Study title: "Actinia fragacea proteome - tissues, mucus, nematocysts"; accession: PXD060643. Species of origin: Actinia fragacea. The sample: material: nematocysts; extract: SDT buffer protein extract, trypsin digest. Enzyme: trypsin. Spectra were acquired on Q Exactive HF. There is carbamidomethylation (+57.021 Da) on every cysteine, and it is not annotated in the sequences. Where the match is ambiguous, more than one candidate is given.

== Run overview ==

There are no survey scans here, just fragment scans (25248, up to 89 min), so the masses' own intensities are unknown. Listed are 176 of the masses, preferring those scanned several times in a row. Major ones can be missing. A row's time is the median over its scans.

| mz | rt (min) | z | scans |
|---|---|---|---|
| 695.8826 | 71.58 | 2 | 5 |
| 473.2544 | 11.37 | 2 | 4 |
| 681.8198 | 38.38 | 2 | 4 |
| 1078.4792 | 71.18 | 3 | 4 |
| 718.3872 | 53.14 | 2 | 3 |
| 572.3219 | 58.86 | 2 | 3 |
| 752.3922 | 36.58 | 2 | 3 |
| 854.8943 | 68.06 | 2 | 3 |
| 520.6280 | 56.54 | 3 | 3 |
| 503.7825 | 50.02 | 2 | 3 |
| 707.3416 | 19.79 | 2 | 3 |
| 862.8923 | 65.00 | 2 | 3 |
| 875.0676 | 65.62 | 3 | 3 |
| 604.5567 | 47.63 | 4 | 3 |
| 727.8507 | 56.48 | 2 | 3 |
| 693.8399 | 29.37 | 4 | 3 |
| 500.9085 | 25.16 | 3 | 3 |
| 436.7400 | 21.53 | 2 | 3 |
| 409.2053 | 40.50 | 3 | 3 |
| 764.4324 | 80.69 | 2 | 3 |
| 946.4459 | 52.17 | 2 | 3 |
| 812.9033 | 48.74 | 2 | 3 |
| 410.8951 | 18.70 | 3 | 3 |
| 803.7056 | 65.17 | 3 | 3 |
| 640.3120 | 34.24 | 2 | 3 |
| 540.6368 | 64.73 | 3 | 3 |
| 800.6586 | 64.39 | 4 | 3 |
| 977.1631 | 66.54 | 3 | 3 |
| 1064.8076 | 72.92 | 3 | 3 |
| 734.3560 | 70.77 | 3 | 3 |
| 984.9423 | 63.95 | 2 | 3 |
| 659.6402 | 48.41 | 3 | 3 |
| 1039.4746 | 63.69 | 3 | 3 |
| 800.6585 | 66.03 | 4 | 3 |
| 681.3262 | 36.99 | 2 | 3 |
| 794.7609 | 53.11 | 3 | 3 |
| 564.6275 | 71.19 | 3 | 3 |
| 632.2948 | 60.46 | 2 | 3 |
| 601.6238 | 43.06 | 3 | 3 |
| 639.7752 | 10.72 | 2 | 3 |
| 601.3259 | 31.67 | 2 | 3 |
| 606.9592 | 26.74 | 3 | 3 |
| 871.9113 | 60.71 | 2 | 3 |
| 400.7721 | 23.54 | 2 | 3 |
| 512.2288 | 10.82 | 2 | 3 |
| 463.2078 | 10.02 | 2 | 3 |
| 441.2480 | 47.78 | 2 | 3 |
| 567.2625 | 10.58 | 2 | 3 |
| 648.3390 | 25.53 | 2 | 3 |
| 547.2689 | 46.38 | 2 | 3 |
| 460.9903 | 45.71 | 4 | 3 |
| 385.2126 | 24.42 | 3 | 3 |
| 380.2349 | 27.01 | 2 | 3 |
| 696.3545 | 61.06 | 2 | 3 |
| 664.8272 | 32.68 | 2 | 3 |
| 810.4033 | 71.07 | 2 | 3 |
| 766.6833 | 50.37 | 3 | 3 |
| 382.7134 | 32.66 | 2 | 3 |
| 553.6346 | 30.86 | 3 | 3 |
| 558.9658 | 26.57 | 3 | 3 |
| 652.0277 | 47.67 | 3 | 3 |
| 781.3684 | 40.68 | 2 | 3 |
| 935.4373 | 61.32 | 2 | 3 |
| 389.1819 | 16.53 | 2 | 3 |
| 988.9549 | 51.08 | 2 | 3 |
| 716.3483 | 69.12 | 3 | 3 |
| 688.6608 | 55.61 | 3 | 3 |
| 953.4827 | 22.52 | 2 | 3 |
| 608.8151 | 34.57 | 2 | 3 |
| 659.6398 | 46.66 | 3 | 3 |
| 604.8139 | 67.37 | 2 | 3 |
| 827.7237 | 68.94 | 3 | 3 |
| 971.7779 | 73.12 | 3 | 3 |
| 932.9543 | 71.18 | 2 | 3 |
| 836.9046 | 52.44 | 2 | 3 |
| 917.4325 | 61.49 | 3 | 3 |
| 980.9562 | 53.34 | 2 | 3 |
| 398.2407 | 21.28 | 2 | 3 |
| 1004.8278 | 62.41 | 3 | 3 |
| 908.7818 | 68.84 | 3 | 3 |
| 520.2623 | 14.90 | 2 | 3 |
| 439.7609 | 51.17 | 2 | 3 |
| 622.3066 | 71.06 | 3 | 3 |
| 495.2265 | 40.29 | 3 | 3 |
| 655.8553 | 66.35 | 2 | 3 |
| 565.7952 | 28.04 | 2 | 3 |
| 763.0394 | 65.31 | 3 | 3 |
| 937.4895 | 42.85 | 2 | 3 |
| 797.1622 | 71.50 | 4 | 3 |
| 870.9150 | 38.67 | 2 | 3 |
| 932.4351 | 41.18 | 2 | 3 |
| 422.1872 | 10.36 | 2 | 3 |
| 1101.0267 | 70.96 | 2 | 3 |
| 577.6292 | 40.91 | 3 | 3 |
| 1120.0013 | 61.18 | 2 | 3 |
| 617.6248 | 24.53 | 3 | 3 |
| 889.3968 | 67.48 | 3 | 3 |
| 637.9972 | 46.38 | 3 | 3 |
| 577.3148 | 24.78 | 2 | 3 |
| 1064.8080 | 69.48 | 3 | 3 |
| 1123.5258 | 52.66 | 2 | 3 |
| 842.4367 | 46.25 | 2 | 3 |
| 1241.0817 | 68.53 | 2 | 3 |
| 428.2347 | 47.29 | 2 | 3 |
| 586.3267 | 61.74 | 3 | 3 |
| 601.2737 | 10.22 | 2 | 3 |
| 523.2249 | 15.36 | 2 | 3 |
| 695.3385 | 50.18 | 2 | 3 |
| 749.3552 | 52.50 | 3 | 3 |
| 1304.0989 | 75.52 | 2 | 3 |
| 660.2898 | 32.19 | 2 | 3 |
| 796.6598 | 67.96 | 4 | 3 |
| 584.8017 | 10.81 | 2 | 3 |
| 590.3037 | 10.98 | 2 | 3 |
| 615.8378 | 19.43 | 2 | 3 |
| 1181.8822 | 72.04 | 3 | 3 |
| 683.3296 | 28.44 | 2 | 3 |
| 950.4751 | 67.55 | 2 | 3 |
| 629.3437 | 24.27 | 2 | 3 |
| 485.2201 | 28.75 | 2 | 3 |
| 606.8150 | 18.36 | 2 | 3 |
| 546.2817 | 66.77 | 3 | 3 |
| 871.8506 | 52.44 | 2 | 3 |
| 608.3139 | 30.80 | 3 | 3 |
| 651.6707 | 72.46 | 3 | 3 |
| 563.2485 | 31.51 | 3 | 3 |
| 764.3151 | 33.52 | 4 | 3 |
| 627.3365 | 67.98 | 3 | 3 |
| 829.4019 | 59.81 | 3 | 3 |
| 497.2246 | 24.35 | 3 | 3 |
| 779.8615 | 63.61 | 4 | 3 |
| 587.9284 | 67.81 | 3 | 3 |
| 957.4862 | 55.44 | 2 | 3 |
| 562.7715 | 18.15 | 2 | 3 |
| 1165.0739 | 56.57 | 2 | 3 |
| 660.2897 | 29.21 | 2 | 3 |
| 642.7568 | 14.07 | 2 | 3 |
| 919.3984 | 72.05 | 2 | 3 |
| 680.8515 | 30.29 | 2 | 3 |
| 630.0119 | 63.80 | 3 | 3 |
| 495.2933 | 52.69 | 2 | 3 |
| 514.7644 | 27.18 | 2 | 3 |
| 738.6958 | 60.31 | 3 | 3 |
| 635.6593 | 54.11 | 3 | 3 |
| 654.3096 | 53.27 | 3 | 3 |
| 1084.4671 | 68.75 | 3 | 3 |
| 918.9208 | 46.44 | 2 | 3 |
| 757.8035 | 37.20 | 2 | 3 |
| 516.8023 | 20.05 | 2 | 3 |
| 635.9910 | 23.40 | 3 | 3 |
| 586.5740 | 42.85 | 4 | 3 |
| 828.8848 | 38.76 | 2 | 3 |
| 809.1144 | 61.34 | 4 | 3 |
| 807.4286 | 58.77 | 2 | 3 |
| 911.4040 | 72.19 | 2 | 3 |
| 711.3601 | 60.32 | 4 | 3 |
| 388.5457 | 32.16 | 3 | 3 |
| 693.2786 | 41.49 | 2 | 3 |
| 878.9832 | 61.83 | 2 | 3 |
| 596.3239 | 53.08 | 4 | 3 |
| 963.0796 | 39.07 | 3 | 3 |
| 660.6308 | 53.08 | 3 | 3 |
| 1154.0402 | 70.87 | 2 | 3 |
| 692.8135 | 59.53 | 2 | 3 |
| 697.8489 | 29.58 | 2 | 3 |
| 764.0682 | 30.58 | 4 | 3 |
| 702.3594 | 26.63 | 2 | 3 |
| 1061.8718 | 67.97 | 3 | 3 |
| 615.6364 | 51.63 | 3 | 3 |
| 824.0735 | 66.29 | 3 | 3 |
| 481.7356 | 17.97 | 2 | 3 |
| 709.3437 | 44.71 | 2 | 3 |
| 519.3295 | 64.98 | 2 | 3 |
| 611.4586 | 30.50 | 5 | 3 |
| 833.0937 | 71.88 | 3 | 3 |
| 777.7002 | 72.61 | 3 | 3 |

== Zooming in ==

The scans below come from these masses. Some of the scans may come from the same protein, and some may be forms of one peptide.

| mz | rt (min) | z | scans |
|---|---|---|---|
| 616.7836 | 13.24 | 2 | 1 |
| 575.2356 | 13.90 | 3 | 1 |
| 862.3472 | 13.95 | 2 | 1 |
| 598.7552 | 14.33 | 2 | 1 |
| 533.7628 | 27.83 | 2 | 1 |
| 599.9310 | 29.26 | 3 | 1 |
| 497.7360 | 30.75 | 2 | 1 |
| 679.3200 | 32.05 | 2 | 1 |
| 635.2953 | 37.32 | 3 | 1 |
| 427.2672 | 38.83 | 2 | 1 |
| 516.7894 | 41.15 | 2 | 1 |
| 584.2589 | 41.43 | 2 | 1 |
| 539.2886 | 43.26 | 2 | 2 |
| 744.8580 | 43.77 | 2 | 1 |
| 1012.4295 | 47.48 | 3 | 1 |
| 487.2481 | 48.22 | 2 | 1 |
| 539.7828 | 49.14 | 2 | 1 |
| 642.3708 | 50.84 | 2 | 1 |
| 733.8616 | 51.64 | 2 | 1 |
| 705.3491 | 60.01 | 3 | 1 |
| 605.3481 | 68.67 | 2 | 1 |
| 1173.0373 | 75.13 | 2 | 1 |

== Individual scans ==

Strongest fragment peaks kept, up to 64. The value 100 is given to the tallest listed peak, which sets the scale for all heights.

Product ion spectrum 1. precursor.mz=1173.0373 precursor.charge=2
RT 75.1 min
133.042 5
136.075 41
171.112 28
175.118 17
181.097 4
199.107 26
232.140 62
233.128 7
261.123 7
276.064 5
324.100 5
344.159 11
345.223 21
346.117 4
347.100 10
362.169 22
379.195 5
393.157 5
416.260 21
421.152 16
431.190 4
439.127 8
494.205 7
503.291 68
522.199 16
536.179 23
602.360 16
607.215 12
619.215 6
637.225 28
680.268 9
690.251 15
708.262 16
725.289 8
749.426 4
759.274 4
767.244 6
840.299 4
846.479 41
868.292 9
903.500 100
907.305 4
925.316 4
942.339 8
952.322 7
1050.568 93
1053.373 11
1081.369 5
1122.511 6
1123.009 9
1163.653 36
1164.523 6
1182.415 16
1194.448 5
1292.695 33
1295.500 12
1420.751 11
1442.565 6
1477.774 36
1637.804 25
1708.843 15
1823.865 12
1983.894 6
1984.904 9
Leading candidate: TPYCDACGQEIFGPFVSAIGR [0.99]
Protein: PDZ and LIM domain protein 5-like isoform X2 (LOC116308055, A0A6P8J3P7, Actinia tenebrosa)
Peak labels:
| m/z | ion |
|---|---|
| 133.042 | immonium C(cam) |
| 136.075 | immonium Y |
| 171.112 | a2 |
| 175.118 | y1 |
| 181.097 | b2-18 |
| 199.107 | b2 |
| 232.140 | y2 |
| 233.128 | internal PY-28 |
| 261.123 | internal PY |
| 276.064 | internal CD |
| 324.100 | internal YC |
| 344.159 | b3-18 |
| 345.223 | y3 |
| 346.117 | internal CGQ |
| 347.100 | internal CDA |
| 362.169 | b3 |
| 416.260 | y4 |
| 421.152 | internal PYC |
| 439.127 | internal YCD |
| 494.205 | a4 |
| 503.291 | y5 |
| 522.199 | b4 |
| 536.179 | internal PYCD |
| 602.360 | y6 |
| 607.215 | internal PYCDA |
| 619.215 | b5-18 |
| 637.225 | b5 |
| 680.268 | a6 |
| 690.251 | b6-18 |
| 708.262 | b6 |
| 749.426 | y7 |
| 767.244 | internal PYCDAC |
| 840.299 | a7 |
| 846.479 | y8 |
| 868.292 | b7 |
| 903.500 | y9 |
| 907.305 | b8-18 |
| 925.316 | b8 |
| 1050.568 | y10 |
| 1053.373 | b9 |
| 1122.511 | y20^2 |
| 1123.009 | y20^2 isotope |
| 1163.653 | y11 |
| 1164.523 | p-17^2 |
| 1182.415 | b10 |
| 1292.695 | y12 |
| 1295.500 | b11 |
| 1420.751 | y13 |
| 1442.565 | b12 |
| 1477.774 | y14 |
| 1637.804 | y15 |
| 1708.843 | y16 |
| 1823.865 | y17 |
| 1983.894 | y18 |
| 1984.904 | y18 isotope |

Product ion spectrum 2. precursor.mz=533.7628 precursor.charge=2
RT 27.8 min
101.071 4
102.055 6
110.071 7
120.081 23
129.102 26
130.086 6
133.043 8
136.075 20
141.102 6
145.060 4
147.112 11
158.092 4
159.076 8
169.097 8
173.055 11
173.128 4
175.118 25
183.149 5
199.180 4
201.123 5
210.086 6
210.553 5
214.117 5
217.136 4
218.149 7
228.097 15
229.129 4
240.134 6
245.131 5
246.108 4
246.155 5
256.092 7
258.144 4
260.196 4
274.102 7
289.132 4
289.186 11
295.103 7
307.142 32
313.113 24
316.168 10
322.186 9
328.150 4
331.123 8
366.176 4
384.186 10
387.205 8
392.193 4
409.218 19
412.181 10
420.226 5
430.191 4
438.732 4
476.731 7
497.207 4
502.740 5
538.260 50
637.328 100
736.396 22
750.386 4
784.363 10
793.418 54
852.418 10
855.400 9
Leading candidate: DGTGVVEYAR [0.99]
Protein: Serine/arginine-rich splicing factor 1B-like (LOC116287873, A0A6P8HD20, Actinia tenebrosa)
Peak labels:
| m/z | ion |
|---|---|
| 102.055 | immonium E |
| 136.075 | immonium Y |
| 145.060 | a2 |
| 158.092 | y1-17 |
| 159.076 | internal GT |
| 173.055 | b2 |
| 175.118 | y1 |
| 229.129 | y2-17 |
| 240.134 | internal TGV-18 |
| 246.108 | a3 |
| 246.155 | y2 |
| 256.092 | b3-18 |
| 258.144 | internal TGV |
| 274.102 | b3 |
| 313.113 | b4-18 |
| 331.123 | b4 |
| 392.193 | y3-17 |
| 409.218 | y3 |
| 412.181 | b5-18 |
| 430.191 | b5 |
| 438.732 | y8-18^2 |
| 538.260 | y4 |
| 637.328 | y5 |
| 736.396 | y6 |
| 793.418 | y7 |

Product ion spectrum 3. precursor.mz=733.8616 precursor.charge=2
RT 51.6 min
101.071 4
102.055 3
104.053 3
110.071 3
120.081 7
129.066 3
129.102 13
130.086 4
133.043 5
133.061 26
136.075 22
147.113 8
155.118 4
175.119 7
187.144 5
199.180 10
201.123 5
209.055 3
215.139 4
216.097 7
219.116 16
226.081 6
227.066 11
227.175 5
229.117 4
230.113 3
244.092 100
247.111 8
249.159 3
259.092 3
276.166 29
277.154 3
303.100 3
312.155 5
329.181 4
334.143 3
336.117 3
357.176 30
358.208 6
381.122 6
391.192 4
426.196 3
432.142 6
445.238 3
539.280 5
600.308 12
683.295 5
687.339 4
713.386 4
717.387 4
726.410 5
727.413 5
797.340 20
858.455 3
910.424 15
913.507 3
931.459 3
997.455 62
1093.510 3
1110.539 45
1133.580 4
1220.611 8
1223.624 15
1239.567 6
Leading candidate: DQILSINYEDTR [0.99]
Protein: PDZ and LIM domain protein 5-like isoform X2 (LOC116308055, A0A6P8J3P7, Actinia tenebrosa)
Peak labels:
| m/z | ion |
|---|---|
| 101.071 | immonium Q |
| 102.055 | immonium E |
| 136.075 | immonium Y |
| 175.119 | y1 |
| 199.180 | internal IL-28 |
| 201.123 | internal LS |
| 216.097 | a2 |
| 226.081 | b2-18 |
| 227.066 | b2-17 |
| 227.175 | internal IL |
| 244.092 | b2 |
| 276.166 | y2 |
| 329.181 | a3 |
| 357.176 | b3 |
| 391.192 | y3 |
| 539.280 | b5-18 |
| 683.295 | y5 |
| 797.340 | y6 |
| 910.424 | y7 |
| 997.455 | y8 |
| 1093.510 | y9-17 |
| 1110.539 | y9 |
| 1223.624 | y10 |

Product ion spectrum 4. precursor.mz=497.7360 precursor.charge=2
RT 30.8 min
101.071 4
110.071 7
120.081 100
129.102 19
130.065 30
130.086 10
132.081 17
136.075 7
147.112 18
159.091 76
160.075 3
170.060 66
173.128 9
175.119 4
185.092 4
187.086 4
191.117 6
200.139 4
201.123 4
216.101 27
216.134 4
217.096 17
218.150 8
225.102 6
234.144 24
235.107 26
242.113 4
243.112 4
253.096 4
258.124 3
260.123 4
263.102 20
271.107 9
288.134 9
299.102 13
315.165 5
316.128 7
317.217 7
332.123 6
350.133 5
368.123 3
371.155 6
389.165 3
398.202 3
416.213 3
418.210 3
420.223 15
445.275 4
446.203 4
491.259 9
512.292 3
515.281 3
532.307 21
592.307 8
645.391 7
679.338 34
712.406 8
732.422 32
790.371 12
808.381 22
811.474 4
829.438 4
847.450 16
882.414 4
Leading candidate: no reliable match
Part of the spectrum fits: FDSLSQVAK (2+), giving y1 147.112, y2 218.150, b2 263.102, y3 317.217, b3 350.133, y4 445.275, y5 532.307, y6 645.391, y7 732.422, y8 847.450

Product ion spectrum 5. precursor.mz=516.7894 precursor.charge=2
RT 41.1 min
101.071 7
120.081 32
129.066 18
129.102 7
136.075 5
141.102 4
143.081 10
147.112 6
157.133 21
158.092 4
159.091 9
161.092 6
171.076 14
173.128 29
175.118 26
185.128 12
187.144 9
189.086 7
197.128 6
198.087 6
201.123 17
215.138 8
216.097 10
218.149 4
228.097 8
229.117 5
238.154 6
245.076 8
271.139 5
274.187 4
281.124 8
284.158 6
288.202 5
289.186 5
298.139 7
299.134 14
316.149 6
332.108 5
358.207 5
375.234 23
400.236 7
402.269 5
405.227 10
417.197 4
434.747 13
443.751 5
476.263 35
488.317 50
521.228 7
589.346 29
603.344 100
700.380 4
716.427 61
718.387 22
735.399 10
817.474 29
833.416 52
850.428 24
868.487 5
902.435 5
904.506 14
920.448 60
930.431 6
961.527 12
Leading candidate: no reliable match

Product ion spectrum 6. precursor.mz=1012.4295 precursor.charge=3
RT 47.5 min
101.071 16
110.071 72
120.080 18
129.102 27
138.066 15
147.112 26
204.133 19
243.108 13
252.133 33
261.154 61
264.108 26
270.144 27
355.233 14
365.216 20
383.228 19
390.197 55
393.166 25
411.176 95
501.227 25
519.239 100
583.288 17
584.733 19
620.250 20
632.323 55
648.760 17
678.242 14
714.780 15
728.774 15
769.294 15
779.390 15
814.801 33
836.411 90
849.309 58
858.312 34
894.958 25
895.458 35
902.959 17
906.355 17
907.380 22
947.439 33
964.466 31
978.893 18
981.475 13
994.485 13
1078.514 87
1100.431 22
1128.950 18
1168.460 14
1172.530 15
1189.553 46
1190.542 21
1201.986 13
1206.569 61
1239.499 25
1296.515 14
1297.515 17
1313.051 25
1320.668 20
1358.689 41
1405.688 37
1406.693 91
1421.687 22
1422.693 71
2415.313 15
Leading candidate: SWHPDHFTCAGCGDSLQNQGFIEEGGK via the M+1 peak [0.85]; alternatively another sequence or form [0.15]
Protein: PDZ and LIM domain protein 5-like isoform X2 (LOC116308055, A0A6P8J3P7, Actinia tenebrosa)
Peak labels:
| m/z | ion |
|---|---|
| 101.071 | immonium Q |
| 110.071 | immonium H |
| 120.080 | immonium F |
| 129.102 | y1-18 |
| 147.112 | y1 |
| 204.133 | y2 |
| 243.108 | internal QN |
| 261.154 | y3 |
| 390.197 | y4 |
| 393.166 | b3-18 |
| 411.176 | b3 |
| 501.227 | y5-18 |
| 519.239 | y5 |
| 584.733 | b9^2 |
| 620.250 | b10^2 |
| 632.323 | y6 |
| 648.760 | b11^2 |
| 728.774 | b12^2 |
| 779.390 | y7 |
| 814.801 | b14^2 |
| 836.411 | y8 |
| 849.309 | b15-18^2 |
| 858.312 | b15^2 |
| 907.380 | b7 |
| 947.439 | y9-17 |
| 964.466 | y9 |
| 978.893 | b17^2 |
| 1078.514 | y10 |
| 1168.460 | b9 |
| 1189.553 | y11-17 |
| 1201.986 | b21^2 |
| 1206.569 | y11 |
| 1239.499 | b10 |
| 1296.515 | b11 |
| 1297.515 | b11 isotope |
| 1406.693 | y13 |

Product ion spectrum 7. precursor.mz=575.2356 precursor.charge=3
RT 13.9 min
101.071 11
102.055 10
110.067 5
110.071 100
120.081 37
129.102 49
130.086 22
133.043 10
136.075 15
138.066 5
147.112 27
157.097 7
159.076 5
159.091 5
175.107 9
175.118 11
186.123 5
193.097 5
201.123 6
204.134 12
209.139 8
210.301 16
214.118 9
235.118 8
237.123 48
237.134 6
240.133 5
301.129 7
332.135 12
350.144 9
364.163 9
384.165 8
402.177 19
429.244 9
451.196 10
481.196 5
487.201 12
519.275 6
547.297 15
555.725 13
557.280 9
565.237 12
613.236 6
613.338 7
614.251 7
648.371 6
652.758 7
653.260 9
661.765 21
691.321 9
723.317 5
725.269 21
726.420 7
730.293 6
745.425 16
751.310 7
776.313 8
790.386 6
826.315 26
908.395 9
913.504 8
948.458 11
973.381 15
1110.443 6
Leading candidate: TYHPDHFTCNSCGK [0.99]
Protein: PDZ and LIM domain protein 5-like isoform X2 (LOC116308055, A0A6P8J3P7, Actinia tenebrosa)
Peak labels:
| m/z | ion |
|---|---|
| 110.071 | immonium H |
| 120.081 | immonium F |
| 129.102 | y1-18 |
| 130.086 | y1-17 |
| 133.043 | immonium C(cam) |
| 136.075 | immonium Y |
| 147.112 | y1 |
| 186.123 | y2-18 |
| 204.134 | y2 |
| 235.118 | internal HP |
| 237.123 | a2 |
| 301.129 | internal YH |
| 350.144 | internal HPD |
| 364.163 | y3 |
| 384.165 | b3-18 |
| 402.177 | b3 |
| 451.196 | y4 |
| 487.201 | y8^2 |
| 555.725 | y9^2 |
| 565.237 | y5 |
| 613.236 | y10^2 |
| 614.251 | b5 |
| 652.758 | y11-18^2 |
| 653.260 | y11-18^2 isotope |
| 661.765 | y11^2 |
| 723.317 | a6 |
| 725.269 | y6 |
| 730.293 | y12^2 |
| 751.310 | b6 |
| 826.315 | y7 |
| 973.381 | y8 |
| 1110.443 | y9 |

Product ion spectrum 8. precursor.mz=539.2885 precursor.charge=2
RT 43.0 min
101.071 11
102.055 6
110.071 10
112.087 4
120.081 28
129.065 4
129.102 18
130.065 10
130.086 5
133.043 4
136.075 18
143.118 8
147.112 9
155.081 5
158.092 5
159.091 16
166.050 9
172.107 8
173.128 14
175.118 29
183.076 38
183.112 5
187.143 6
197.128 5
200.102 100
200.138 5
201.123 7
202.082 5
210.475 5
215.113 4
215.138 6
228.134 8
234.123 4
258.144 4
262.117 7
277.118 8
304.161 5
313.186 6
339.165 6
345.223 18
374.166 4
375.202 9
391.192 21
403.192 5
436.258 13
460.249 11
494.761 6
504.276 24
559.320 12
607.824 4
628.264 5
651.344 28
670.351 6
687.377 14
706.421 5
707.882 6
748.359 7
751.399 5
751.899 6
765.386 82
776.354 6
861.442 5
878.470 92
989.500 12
Leading candidate: AQINFLSER [0.99]
Protein: Mitochondrial import receptor subunit TOM70-like (LOC116292097, A0A6P8HRE5, Actinia tenebrosa)
Peak labels:
| m/z | ion |
|---|---|
| 101.071 | immonium Q |
| 102.055 | immonium E |
| 112.087 | immonium R-17 |
| 120.081 | immonium F |
| 158.092 | y1-17 |
| 172.107 | a2 |
| 173.128 | internal LS-28 |
| 175.118 | y1 |
| 183.076 | b2-17 |
| 183.112 | internal LS-18 |
| 200.102 | b2 |
| 200.138 | internal IN-28 |
| 201.123 | internal LS |
| 228.134 | internal IN |
| 234.123 | internal NF-28 |
| 262.117 | internal NF |
| 304.161 | y2 |
| 313.186 | b3 |
| 374.166 | y3-17 |
| 375.202 | internal INF |
| 391.192 | y3 |
| 494.761 | y8-18^2 |
| 504.276 | y4 |
| 651.344 | y5 |
| 670.351 | b6-17 |
| 687.377 | b6 |
| 748.359 | y6-17 |
| 765.386 | y6 |
| 861.442 | y7-17 |
| 878.470 | y7 |
| 989.500 | y8-17 |

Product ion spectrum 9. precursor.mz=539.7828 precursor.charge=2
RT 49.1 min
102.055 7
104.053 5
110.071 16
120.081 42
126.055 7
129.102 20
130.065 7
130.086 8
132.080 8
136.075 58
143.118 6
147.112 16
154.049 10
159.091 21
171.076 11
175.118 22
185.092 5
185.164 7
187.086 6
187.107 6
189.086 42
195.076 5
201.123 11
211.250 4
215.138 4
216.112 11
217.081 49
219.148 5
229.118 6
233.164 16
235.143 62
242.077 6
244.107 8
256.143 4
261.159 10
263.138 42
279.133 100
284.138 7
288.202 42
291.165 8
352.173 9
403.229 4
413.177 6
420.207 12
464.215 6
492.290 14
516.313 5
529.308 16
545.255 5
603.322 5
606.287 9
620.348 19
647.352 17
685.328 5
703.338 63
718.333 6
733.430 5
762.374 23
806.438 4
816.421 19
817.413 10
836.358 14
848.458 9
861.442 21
Leading candidate: YVIPWEGSK [0.99]
Protein: N-acetylphosphatidylethanolamine-hydrolyzing phospholipase D (LOC116305450, A0A6P8IVS9, Actinia tenebrosa)
Peak labels:
| m/z | ion |
|---|---|
| 102.055 | immonium E |
| 129.102 | y1-18 |
| 130.086 | y1-17 |
| 136.075 | immonium Y |
| 147.112 | y1 |
| 159.091 | immonium W |
| 235.143 | a2 |
| 263.138 | b2 |
| 291.165 | y3 |
| 352.173 | y6^2 |
| 413.177 | internal PWE |
| 420.207 | y4 |
| 606.287 | y5 |
| 685.328 | y6-18 |
| 703.338 | y6 |
| 816.421 | y7 |

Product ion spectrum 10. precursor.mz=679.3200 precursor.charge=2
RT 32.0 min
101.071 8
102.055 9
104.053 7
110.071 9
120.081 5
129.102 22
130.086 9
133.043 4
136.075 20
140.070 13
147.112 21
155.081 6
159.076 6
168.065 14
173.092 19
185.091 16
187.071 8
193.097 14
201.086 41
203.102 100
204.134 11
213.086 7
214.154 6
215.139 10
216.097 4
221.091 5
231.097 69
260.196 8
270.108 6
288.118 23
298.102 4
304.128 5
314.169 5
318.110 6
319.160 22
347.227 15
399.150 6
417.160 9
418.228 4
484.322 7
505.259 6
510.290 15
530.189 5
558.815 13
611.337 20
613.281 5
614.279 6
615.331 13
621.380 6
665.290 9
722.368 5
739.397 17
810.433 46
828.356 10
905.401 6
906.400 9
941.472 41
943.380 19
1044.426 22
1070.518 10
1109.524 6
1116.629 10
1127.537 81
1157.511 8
Leading candidate: TEGEMAQTYSLK [0.99]
Protein: Mitochondrial import receptor subunit TOM70-like (LOC116292097, A0A6P8HRE5, Actinia tenebrosa)
Peak labels:
| m/z | ion |
|---|---|
| 101.071 | immonium Q |
| 102.055 | immonium E |
| 104.053 | immonium M |
| 129.102 | y1-18 |
| 130.086 | y1-17 |
| 136.075 | immonium Y |
| 147.112 | y1 |
| 159.076 | internal EG-28 |
| 187.071 | internal EG |
| 203.102 | a2 |
| 213.086 | b2-18 |
| 231.097 | b2 |
| 260.196 | y2 |
| 270.108 | b3-18 |
| 288.118 | b3 |
| 318.110 | internal GEM |
| 347.227 | y3 |
| 399.150 | b4-18 |
| 417.160 | b4 |
| 510.290 | y4 |
| 530.189 | b5-18 |
| 611.337 | y5 |
| 722.368 | y6-17 |
| 739.397 | y6 |
| 810.433 | y7 |
| 941.472 | y8 |
| 1070.518 | y9 |
| 1109.524 | y10-18 |
| 1127.537 | y10 |

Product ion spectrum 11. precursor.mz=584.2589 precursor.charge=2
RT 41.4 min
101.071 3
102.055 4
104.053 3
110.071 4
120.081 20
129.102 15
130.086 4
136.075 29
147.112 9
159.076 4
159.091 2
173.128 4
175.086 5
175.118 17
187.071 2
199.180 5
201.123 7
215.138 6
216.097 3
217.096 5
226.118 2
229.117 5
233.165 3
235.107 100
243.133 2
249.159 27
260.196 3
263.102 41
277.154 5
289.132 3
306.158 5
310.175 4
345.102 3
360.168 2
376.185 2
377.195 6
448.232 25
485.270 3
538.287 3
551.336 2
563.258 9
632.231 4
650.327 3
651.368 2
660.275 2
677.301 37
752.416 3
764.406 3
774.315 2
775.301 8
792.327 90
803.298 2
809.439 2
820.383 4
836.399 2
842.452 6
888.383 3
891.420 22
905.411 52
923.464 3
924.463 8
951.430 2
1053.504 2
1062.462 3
Leading candidate: DFIDNDAAMR [0.99]
Protein: PDZ and LIM domain protein 5-like isoform X2 (LOC116308055, A0A6P8J3P7, Actinia tenebrosa)
Peak labels:
| m/z | ion |
|---|---|
| 104.053 | immonium M |
| 120.081 | immonium F |
| 159.076 | internal DA-28 |
| 175.118 | y1 |
| 187.071 | internal DA |
| 201.123 | internal ID-28 |
| 229.117 | internal ID |
| 235.107 | a2 |
| 263.102 | b2 |
| 289.132 | y2-17 |
| 306.158 | y2 |
| 345.102 | internal DND |
| 360.168 | y3-17 |
| 376.185 | b3 |
| 377.195 | y3 |
| 448.232 | y4 |
| 563.258 | y5 |
| 660.275 | y6-17 |
| 677.301 | y6 |
| 774.315 | y7-18 |
| 775.301 | y7-17 |
| 792.327 | y7 |
| 888.383 | y8-17 |
| 905.411 | y8 |

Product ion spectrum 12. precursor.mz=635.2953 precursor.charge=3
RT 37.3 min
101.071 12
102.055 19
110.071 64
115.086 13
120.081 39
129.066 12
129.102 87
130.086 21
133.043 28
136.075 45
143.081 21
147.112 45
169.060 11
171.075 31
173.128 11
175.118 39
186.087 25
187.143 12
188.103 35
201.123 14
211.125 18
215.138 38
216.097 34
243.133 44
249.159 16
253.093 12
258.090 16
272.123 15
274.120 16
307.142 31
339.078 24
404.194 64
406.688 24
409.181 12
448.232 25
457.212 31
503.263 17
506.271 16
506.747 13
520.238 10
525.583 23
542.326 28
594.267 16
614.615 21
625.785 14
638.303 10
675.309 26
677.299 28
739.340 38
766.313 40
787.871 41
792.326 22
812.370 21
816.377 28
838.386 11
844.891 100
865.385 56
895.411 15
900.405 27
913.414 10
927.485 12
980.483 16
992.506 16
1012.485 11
Against scan 11, the neutral mass is about 736.36 Da heavier. The peaks in common include that scan's y1, y4, y6 and y7.
Leading candidate: NTGGPPGRDFIDNDAAMR [0.99]
Protein: PDZ and LIM domain protein 5-like isoform X2 (LOC116308055, A0A6P8J3P7, Actinia tenebrosa)
Peak labels:
| m/z | ion |
|---|---|
| 120.081 | immonium F |
| 175.118 | y1 |
| 188.103 | a2 |
| 216.097 | b2 |
| 274.120 | internal AAM |
| 409.181 | b5-18 |
| 448.232 | y4 |
| 677.299 | y6 |
| 739.340 | y13^2 |
| 787.871 | y14^2 |
| 792.326 | y7 |
| 816.377 | y15^2 |
| 844.891 | y16^2 |
| 865.385 | b17^2 |
| 895.411 | y17^2 |

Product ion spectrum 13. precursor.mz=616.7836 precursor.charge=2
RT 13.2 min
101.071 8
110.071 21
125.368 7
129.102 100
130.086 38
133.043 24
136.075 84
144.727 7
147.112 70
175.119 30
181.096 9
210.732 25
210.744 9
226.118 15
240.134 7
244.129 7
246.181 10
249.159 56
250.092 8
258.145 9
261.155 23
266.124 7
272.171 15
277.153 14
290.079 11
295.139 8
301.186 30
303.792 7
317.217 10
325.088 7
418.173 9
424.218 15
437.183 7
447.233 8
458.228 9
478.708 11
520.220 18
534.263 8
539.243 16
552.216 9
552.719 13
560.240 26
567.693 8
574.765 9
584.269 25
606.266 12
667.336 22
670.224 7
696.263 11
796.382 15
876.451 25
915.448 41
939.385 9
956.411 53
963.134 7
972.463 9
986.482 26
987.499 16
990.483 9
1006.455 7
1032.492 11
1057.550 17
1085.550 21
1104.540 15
Leading candidate: LYCEKDYNK [0.99]
Protein: PDZ and LIM domain protein 5-like isoform X2 (LOC116308055, A0A6P8J3P7, Actinia tenebrosa)
Peak labels:
| m/z | ion |
|---|---|
| 129.102 | y1-18 |
| 130.086 | y1-17 |
| 133.043 | immonium C(cam) |
| 136.075 | immonium Y |
| 147.112 | y1 |
| 244.129 | y2-17 |
| 249.159 | a2 |
| 261.155 | y2 |
| 277.153 | b2 |
| 418.173 | internal CEK |
| 424.218 | y3 |
| 437.183 | b3 |
| 478.708 | y7^2 |
| 539.243 | y4 |
| 560.240 | y8^2 |
| 667.336 | y5 |
| 796.382 | y6 |
| 939.385 | y7-17 |
| 956.411 | y7 |

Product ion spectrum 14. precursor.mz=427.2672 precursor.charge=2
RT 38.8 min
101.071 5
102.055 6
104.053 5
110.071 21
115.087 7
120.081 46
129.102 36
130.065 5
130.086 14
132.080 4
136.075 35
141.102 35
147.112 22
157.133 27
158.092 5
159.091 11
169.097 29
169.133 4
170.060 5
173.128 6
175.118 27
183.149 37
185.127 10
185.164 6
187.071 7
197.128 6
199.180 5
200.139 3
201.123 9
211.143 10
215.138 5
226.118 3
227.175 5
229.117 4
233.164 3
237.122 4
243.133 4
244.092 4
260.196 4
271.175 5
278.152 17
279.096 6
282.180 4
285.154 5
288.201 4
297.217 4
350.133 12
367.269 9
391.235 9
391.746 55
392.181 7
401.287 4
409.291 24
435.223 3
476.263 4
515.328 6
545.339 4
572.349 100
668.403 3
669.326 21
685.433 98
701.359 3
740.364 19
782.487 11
Leading candidate: APLGNLIR [0.99]
Protein: ZP domain-containing protein-like isoform X1 (LOC116301747, A0A6P8IIX6, Actinia tenebrosa)
Peak labels:
| m/z | ion |
|---|---|
| 141.102 | a2 |
| 158.092 | y1-17 |
| 169.097 | b2 |
| 175.118 | y1 |
| 183.149 | internal PL-28 |
| 199.180 | internal LI-28 |
| 211.143 | internal PL |
| 227.175 | internal LI |
| 271.175 | y2-17 |
| 282.180 | b3 |
| 285.154 | internal LGN |
| 288.201 | y2 |
| 391.746 | y7^2 |
| 401.287 | y3 |
| 515.328 | y4 |
| 572.349 | y5 |
| 668.403 | y6-17 |
| 685.433 | y6 |
| 782.487 | y7 |

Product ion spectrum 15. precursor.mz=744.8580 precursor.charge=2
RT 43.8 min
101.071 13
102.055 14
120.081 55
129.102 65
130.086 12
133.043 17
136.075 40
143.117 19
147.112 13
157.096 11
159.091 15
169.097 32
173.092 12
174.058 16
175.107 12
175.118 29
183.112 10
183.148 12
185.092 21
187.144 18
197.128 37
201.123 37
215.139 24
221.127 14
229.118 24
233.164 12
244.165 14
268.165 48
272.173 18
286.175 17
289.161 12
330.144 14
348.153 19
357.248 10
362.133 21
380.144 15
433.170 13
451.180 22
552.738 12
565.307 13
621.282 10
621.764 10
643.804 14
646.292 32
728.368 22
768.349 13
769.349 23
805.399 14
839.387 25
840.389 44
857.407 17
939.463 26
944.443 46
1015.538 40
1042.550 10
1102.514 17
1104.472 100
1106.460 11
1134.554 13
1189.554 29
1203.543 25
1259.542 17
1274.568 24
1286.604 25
Leading candidate: ITAVCSEYYIGGR [0.99]
Protein: Ras GTPase-activating protein 1-like (LOC116304855, A0A6P8IWU2, Actinia tenebrosa)
Peak labels:
| m/z | ion |
|---|---|
| 102.055 | immonium E |
| 133.043 | immonium C(cam) |
| 136.075 | immonium Y |
| 175.118 | y1 |
| 187.144 | a2 |
| 197.128 | b2-18 |
| 215.139 | b2 |
| 268.165 | b3-18 |
| 286.175 | b3 |
| 289.161 | y3 |
| 362.133 | internal SEY-18 |
| 380.144 | internal SEY |
| 552.738 | y9^2 |
| 565.307 | y5 |
| 728.368 | y6 |
| 840.389 | y7-17 |
| 857.407 | y7 |
| 944.443 | y8 |
| 1104.472 | y9 |
| 1203.543 | y10 |
| 1274.568 | y11 |

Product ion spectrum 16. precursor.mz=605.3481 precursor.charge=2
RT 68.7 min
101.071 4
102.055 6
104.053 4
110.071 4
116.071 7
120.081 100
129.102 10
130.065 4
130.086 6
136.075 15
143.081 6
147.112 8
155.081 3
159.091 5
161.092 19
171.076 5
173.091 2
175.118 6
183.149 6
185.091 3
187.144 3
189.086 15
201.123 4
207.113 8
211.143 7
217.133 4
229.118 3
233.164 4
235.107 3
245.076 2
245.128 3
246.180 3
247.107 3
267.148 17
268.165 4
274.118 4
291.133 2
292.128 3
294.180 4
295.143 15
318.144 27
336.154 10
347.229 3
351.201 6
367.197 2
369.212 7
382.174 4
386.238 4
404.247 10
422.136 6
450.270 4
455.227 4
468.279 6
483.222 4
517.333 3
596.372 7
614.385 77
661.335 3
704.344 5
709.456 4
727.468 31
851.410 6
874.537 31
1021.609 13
Leading candidate: TSFFLPLGTVK [0.99]
Protein: Ras association domain-containing protein 1-like isoform X1 (LOC116287360, A0A6P8H2R8, Actinia tenebrosa)
Peak labels:
| m/z | ion |
|---|---|
| 120.081 | immonium F |
| 129.102 | y1-18 |
| 130.086 | y1-17 |
| 147.112 | y1 |
| 161.092 | a2 |
| 171.076 | b2-18 |
| 183.149 | internal LP-28 |
| 189.086 | b2 |
| 201.123 | internal TV |
| 207.113 | internal SF-28 |
| 211.143 | internal LP |
| 235.107 | internal SF |
| 246.180 | y2 |
| 267.148 | internal FF-28 |
| 268.165 | internal PLG |
| 295.143 | internal FF |
| 318.144 | b3-18 |
| 336.154 | b3 |
| 347.229 | y3 |
| 369.212 | internal PLGT |
| 382.174 | internal SFF |
| 386.238 | y4-18 |
| 404.247 | y4 |
| 455.227 | a4 |
| 468.279 | internal PLGTV |
| 483.222 | b4 |
| 517.333 | y5 |
| 596.372 | y6-18 |
| 614.385 | y6 |
| 709.456 | y7-18 |
| 727.468 | y7 |
| 874.537 | y8 |
| 1021.609 | y9 |

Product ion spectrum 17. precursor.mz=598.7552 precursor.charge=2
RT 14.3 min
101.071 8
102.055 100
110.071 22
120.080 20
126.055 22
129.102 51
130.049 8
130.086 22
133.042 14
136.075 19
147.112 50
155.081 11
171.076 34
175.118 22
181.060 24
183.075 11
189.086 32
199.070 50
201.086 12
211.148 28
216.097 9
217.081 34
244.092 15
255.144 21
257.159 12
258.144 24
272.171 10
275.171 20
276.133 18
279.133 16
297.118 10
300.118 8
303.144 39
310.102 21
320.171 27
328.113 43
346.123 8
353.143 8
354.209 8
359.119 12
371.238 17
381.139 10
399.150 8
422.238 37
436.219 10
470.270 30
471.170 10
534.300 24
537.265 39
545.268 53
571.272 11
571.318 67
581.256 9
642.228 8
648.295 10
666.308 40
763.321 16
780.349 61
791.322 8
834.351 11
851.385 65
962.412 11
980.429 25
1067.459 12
Leading candidate: ESEANEDFQK [0.99]
Protein: Mitochondrial import receptor subunit TOM70-like (LOC116292097, A0A6P8HRE5, Actinia tenebrosa)
Peak labels:
| m/z | ion |
|---|---|
| 101.071 | immonium Q |
| 102.055 | a1 |
| 120.080 | immonium F |
| 129.102 | y1-18 |
| 130.086 | y1-17 |
| 147.112 | y1 |
| 183.075 | internal EA-18 |
| 189.086 | a2 |
| 199.070 | b2-18 |
| 201.086 | internal EA |
| 216.097 | internal NE-28 |
| 217.081 | b2 |
| 244.092 | internal NE |
| 257.159 | y2-18 |
| 258.144 | y2-17 |
| 275.171 | y2 |
| 276.133 | internal FQ |
| 328.113 | b3-18 |
| 346.123 | b3 |
| 359.119 | internal NED |
| 399.150 | b4-18 |
| 422.238 | y3 |
| 537.265 | y4 |
| 648.295 | y5-18 |
| 666.308 | y5 |
| 763.321 | y6-17 |
| 780.349 | y6 |
| 851.385 | y7 |
| 962.412 | y8-18 |
| 980.429 | y8 |
| 1067.459 | y9 |

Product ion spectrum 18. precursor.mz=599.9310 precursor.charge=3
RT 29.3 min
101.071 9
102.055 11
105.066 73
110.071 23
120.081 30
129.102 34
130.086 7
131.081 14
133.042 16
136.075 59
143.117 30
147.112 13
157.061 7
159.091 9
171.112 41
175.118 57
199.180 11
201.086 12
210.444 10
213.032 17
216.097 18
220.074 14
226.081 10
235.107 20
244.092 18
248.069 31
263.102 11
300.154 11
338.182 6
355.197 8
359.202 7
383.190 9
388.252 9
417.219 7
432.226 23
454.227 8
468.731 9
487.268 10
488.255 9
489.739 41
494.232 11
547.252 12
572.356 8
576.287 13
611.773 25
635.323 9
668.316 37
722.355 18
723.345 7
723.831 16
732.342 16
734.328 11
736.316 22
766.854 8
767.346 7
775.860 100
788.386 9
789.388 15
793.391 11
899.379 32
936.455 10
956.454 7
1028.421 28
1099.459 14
Leading candidate: SCSQLEDDRNVGFDR [0.99]
Protein: ZP domain-containing protein-like isoform X1 (LOC116301747, A0A6P8IIX6, Actinia tenebrosa)
Peak labels:
| m/z | ion |
|---|---|
| 101.071 | immonium Q |
| 102.055 | immonium E |
| 120.081 | immonium F |
| 133.042 | immonium C(cam) |
| 175.118 | y1 |
| 220.074 | a2 |
| 248.069 | b2 |
| 432.226 | y7^2 |
| 489.739 | y8^2 |
| 494.232 | y4 |
| 547.252 | y9^2 |
| 611.773 | y10^2 |
| 668.316 | y11^2 |
| 723.345 | y12-18^2 |
| 723.831 | y12-17^2 |
| 732.342 | y12^2 |
| 766.854 | y13-18^2 |
| 767.346 | y13-17^2 |
| 775.860 | y13^2 |

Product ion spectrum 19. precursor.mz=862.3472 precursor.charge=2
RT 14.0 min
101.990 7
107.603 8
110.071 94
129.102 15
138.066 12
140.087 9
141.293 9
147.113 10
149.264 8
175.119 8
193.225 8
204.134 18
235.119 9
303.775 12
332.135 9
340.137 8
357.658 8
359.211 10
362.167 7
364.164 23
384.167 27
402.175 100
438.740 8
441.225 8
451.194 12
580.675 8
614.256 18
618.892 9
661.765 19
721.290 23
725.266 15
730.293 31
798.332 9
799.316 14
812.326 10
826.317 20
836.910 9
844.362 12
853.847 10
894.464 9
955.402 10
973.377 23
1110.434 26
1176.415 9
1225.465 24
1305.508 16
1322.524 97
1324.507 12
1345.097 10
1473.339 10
The same neutral mass as scan 7, in a different charge state and at about the same time. Recurring here: scan 7's y3, y4, y6, y7, y8, y9, y11^2 and y12^2.
Leading candidate: TYHPDHFTCNSCGK [0.99]
Protein: PDZ and LIM domain protein 5-like isoform X2 (LOC116308055, A0A6P8J3P7, Actinia tenebrosa)
Peak labels:
| m/z | ion |
|---|---|
| 110.071 | immonium H |
| 129.102 | y1-18 |
| 147.113 | y1 |
| 204.134 | y2 |
| 235.119 | internal HP |
| 364.164 | y3 |
| 384.167 | b3-18 |
| 402.175 | b3 |
| 451.194 | y4 |
| 614.256 | b5 |
| 661.765 | y11^2 |
| 721.290 | y12-18^2 |
| 725.266 | y6 |
| 730.293 | y12^2 |
| 826.317 | y7 |
| 853.847 | p-17^2 |
| 973.377 | y8 |
| 1110.434 | y9 |
| 1225.465 | y10 |
| 1305.508 | y11-17 |
| 1322.524 | y11 |

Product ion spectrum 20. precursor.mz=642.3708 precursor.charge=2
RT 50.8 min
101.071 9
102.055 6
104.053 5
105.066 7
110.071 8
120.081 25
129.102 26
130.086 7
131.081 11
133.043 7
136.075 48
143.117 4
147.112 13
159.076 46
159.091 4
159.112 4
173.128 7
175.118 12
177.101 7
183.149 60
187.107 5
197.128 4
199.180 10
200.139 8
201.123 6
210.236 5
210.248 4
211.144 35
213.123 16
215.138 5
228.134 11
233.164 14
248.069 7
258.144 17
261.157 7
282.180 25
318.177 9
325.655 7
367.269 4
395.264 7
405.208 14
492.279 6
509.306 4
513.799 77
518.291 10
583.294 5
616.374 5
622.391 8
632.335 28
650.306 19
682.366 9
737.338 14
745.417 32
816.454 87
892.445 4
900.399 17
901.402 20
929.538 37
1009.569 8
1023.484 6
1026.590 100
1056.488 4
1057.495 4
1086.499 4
Leading candidate: SAVPLAINLSGNK [0.99]
Protein: RNA-binding protein 39-like isoform X1 (LOC116292470, A0A6P8HSK7, Actinia tenebrosa)
Peak labels:
| m/z | ion |
|---|---|
| 129.102 | y1-18 |
| 130.086 | y1-17 |
| 131.081 | a2 |
| 147.112 | y1 |
| 159.076 | b2 |
| 173.128 | internal LS-28 |
| 183.149 | internal PL-28 |
| 197.128 | internal VP |
| 200.139 | internal IN-28 |
| 201.123 | internal LS |
| 211.144 | internal PL |
| 228.134 | internal IN |
| 258.144 | b3 |
| 261.157 | y2 |
| 282.180 | internal PLA |
| 318.177 | y3 |
| 395.264 | internal PLAI |
| 405.208 | y4 |
| 509.306 | internal PLAIN |
| 513.799 | y10^2 |
| 518.291 | y5 |
| 622.391 | internal PLAINL |
| 632.335 | y6 |
| 745.417 | y7 |
| 816.454 | y8 |
| 929.538 | y9 |
| 1009.569 | y10-17 |
| 1026.590 | y10 |

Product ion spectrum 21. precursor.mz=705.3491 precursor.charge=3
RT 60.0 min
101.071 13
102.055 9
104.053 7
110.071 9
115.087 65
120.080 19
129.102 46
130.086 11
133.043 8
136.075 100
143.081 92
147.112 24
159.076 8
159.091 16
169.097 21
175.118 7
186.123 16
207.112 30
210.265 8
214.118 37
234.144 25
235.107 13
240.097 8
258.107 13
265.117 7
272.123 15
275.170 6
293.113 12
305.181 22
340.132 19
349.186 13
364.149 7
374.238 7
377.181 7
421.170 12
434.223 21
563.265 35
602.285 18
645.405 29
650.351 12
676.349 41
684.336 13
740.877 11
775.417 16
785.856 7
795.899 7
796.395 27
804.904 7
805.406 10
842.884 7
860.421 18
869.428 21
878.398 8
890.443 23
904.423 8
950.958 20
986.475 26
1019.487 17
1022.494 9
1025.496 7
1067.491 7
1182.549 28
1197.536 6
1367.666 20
Leading candidate: AAAYEQLGQFEEVIEEASK via the M+2 peak [0.98]
Protein: Mitochondrial import receptor subunit TOM70-like (LOC116292097, A0A6P8HRE5, Actinia tenebrosa)
Peak labels:
| m/z | ion |
|---|---|
| 101.071 | immonium Q |
| 102.055 | immonium E |
| 115.087 | a2 |
| 120.080 | immonium F |
| 129.102 | y1-18 |
| 130.086 | y1-17 |
| 136.075 | immonium Y |
| 143.081 | b2 |
| 147.112 | y1 |
| 159.076 | internal AS |
| 186.123 | a3 |
| 207.112 | internal AY-28 |
| 214.118 | b3 |
| 234.144 | y2 |
| 235.107 | internal AY |
| 240.097 | internal EQ-18 |
| 258.107 | internal EQ |
| 265.117 | internal YE-28 |
| 293.113 | internal YE |
| 305.181 | y3 |
| 349.186 | a4 |
| 364.149 | internal AYE |
| 377.181 | b4 |
| 421.170 | internal YEQ |
| 434.223 | y4 |
| 563.265 | y5 |
| 676.349 | y6 |
| 775.417 | y7 |

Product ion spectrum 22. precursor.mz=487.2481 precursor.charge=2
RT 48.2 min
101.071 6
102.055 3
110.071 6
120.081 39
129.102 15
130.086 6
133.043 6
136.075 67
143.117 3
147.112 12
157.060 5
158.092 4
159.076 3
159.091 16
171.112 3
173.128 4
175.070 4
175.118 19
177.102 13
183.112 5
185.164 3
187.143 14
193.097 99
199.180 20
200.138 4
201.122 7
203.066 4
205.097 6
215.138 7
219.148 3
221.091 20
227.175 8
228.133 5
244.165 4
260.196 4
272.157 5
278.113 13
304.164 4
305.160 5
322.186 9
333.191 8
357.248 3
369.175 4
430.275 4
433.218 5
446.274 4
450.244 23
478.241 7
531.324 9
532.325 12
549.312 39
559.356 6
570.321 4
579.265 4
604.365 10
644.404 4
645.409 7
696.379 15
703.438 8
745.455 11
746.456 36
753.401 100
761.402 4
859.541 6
Leading candidate: GYGFVQFR [0.99]
Protein: RNA-binding protein 39-like isoform X1 (LOC116292470, A0A6P8HSK7, Actinia tenebrosa)
Peak labels:
| m/z | ion |
|---|---|
| 101.071 | immonium Q |
| 120.081 | immonium F |
| 136.075 | immonium Y |
| 158.092 | y1-17 |
| 175.118 | y1 |
| 177.102 | internal GF-28 |
| 193.097 | a2 |
| 200.138 | internal VQ-28 |
| 205.097 | internal GF |
| 221.091 | b2 |
| 228.133 | internal VQ |
| 278.113 | b3 |
| 304.164 | internal GFV |
| 305.160 | y2-17 |
| 322.186 | y2 |
| 433.218 | y3-17 |
| 450.244 | y3 |
| 478.241 | p-18^2 |
| 549.312 | y4 |
| 696.379 | y5 |
| 753.401 | y6 |
Likely co-fragmented peptide: ILTITGVVR (2+), giving b2 227.175, y4 430.275, y5 531.324, y6 644.404, y7 745.455

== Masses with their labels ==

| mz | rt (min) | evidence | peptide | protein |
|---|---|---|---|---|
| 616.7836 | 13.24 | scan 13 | LYCEKDYNK | PDZ and LIM domain protein 5-like isoform X2 (A0A6P8J3P7) |
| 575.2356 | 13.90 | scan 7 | TYHPDHFTCNSCGK | PDZ and LIM domain protein 5-like isoform X2 (A0A6P8J3P7) |
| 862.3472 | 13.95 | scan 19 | TYHPDHFTCNSCGK | PDZ and LIM domain protein 5-like isoform X2 (A0A6P8J3P7) |
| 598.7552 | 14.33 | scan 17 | ESEANEDFQK | Mitochondrial import receptor subunit TOM70-like (A0A6P8HRE5) |
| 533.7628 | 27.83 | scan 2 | DGTGVVEYAR | Serine/arginine-rich splicing factor 1B-like (A0A6P8HD20) |
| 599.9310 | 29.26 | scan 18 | SCSQLEDDRNVGFDR | ZP domain-containing protein-like isoform X1 (A0A6P8IIX6) |
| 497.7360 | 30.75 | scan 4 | unassigned | - |
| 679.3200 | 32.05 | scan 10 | TEGEMAQTYSLK | Mitochondrial import receptor subunit TOM70-like (A0A6P8HRE5) |
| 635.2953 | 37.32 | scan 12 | NTGGPPGRDFIDNDAAMR | PDZ and LIM domain protein 5-like isoform X2 (A0A6P8J3P7) |
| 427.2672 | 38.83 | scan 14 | APLGNLIR | ZP domain-containing protein-like isoform X1 (A0A6P8IIX6) |
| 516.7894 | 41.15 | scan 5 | unassigned | - |
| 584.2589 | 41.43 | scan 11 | DFIDNDAAMR | PDZ and LIM domain protein 5-like isoform X2 (A0A6P8J3P7) |
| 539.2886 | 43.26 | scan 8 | AQINFLSER | Mitochondrial import receptor subunit TOM70-like (A0A6P8HRE5) |
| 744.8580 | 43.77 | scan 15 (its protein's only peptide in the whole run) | ITAVCSEYYIGGR | Ras GTPase-activating protein 1-like (A0A6P8IWU2) (rests on one peptide) |
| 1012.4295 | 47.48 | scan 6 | SWHPDHFTCAGCGDSLQNQGFIEEGGK via the M+1 peak | PDZ and LIM domain protein 5-like isoform X2 (A0A6P8J3P7) |
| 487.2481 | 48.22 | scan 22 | GYGFVQFR | RNA-binding protein 39-like isoform X1 (A0A6P8HSK7) |
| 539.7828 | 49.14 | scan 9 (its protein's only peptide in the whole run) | YVIPWEGSK | N-acetylphosphatidylethanolamine-hydrolyzing phospholipase D (A0A6P8IVS9) (rests on one peptide) |
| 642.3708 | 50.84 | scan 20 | SAVPLAINLSGNK | RNA-binding protein 39-like isoform X1 (A0A6P8HSK7) |
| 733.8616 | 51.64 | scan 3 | DQILSINYEDTR | PDZ and LIM domain protein 5-like isoform X2 (A0A6P8J3P7) |
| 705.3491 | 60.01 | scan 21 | AAAYEQLGQFEEVIEEASK via the M+2 peak | Mitochondrial import receptor subunit TOM70-like (A0A6P8HRE5) |
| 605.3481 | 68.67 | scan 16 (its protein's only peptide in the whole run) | TSFFLPLGTVK | Ras association domain-containing protein 1-like isoform X1 (A0A6P8H2R8) (rests on one peptide) |
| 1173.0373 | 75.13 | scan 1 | TPYCDACGQEIFGPFVSAIGR | PDZ and LIM domain protein 5-like isoform X2 (A0A6P8J3P7) |

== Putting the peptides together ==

- Scans 1, 3, 6, 7, 11, 12, 13 and 19: 7 peptides of PDZ and LIM domain protein 5-like isoform X2 (LOC116308055, A0A6P8J3P7, Actinia tenebrosa). These scans cover residues 52-63, 173-190, 410-466 and 490-503 of its 586 residues.
- Scans 8, 10, 17 and 21: 4 peptides of Mitochondrial import receptor subunit TOM70-like (LOC116292097, A0A6P8HRE5, Actinia tenebrosa). These scans cover residues 121-139, 335-344, 360-368 and 529-540 of its 562 residues.
- Scans 14 and 18: 2 peptides of ZP domain-containing protein-like isoform X1 (LOC116301747, A0A6P8IIX6, Actinia tenebrosa). These scans cover residues 64-71 and 281-295 of its 666 residues.
- Scans 20 and 22: 2 peptides of RNA-binding protein 39-like isoform X1 (LOC116292470, A0A6P8HSK7, Actinia tenebrosa). These scans cover residues 240-252 and 326-333 of its 537 residues.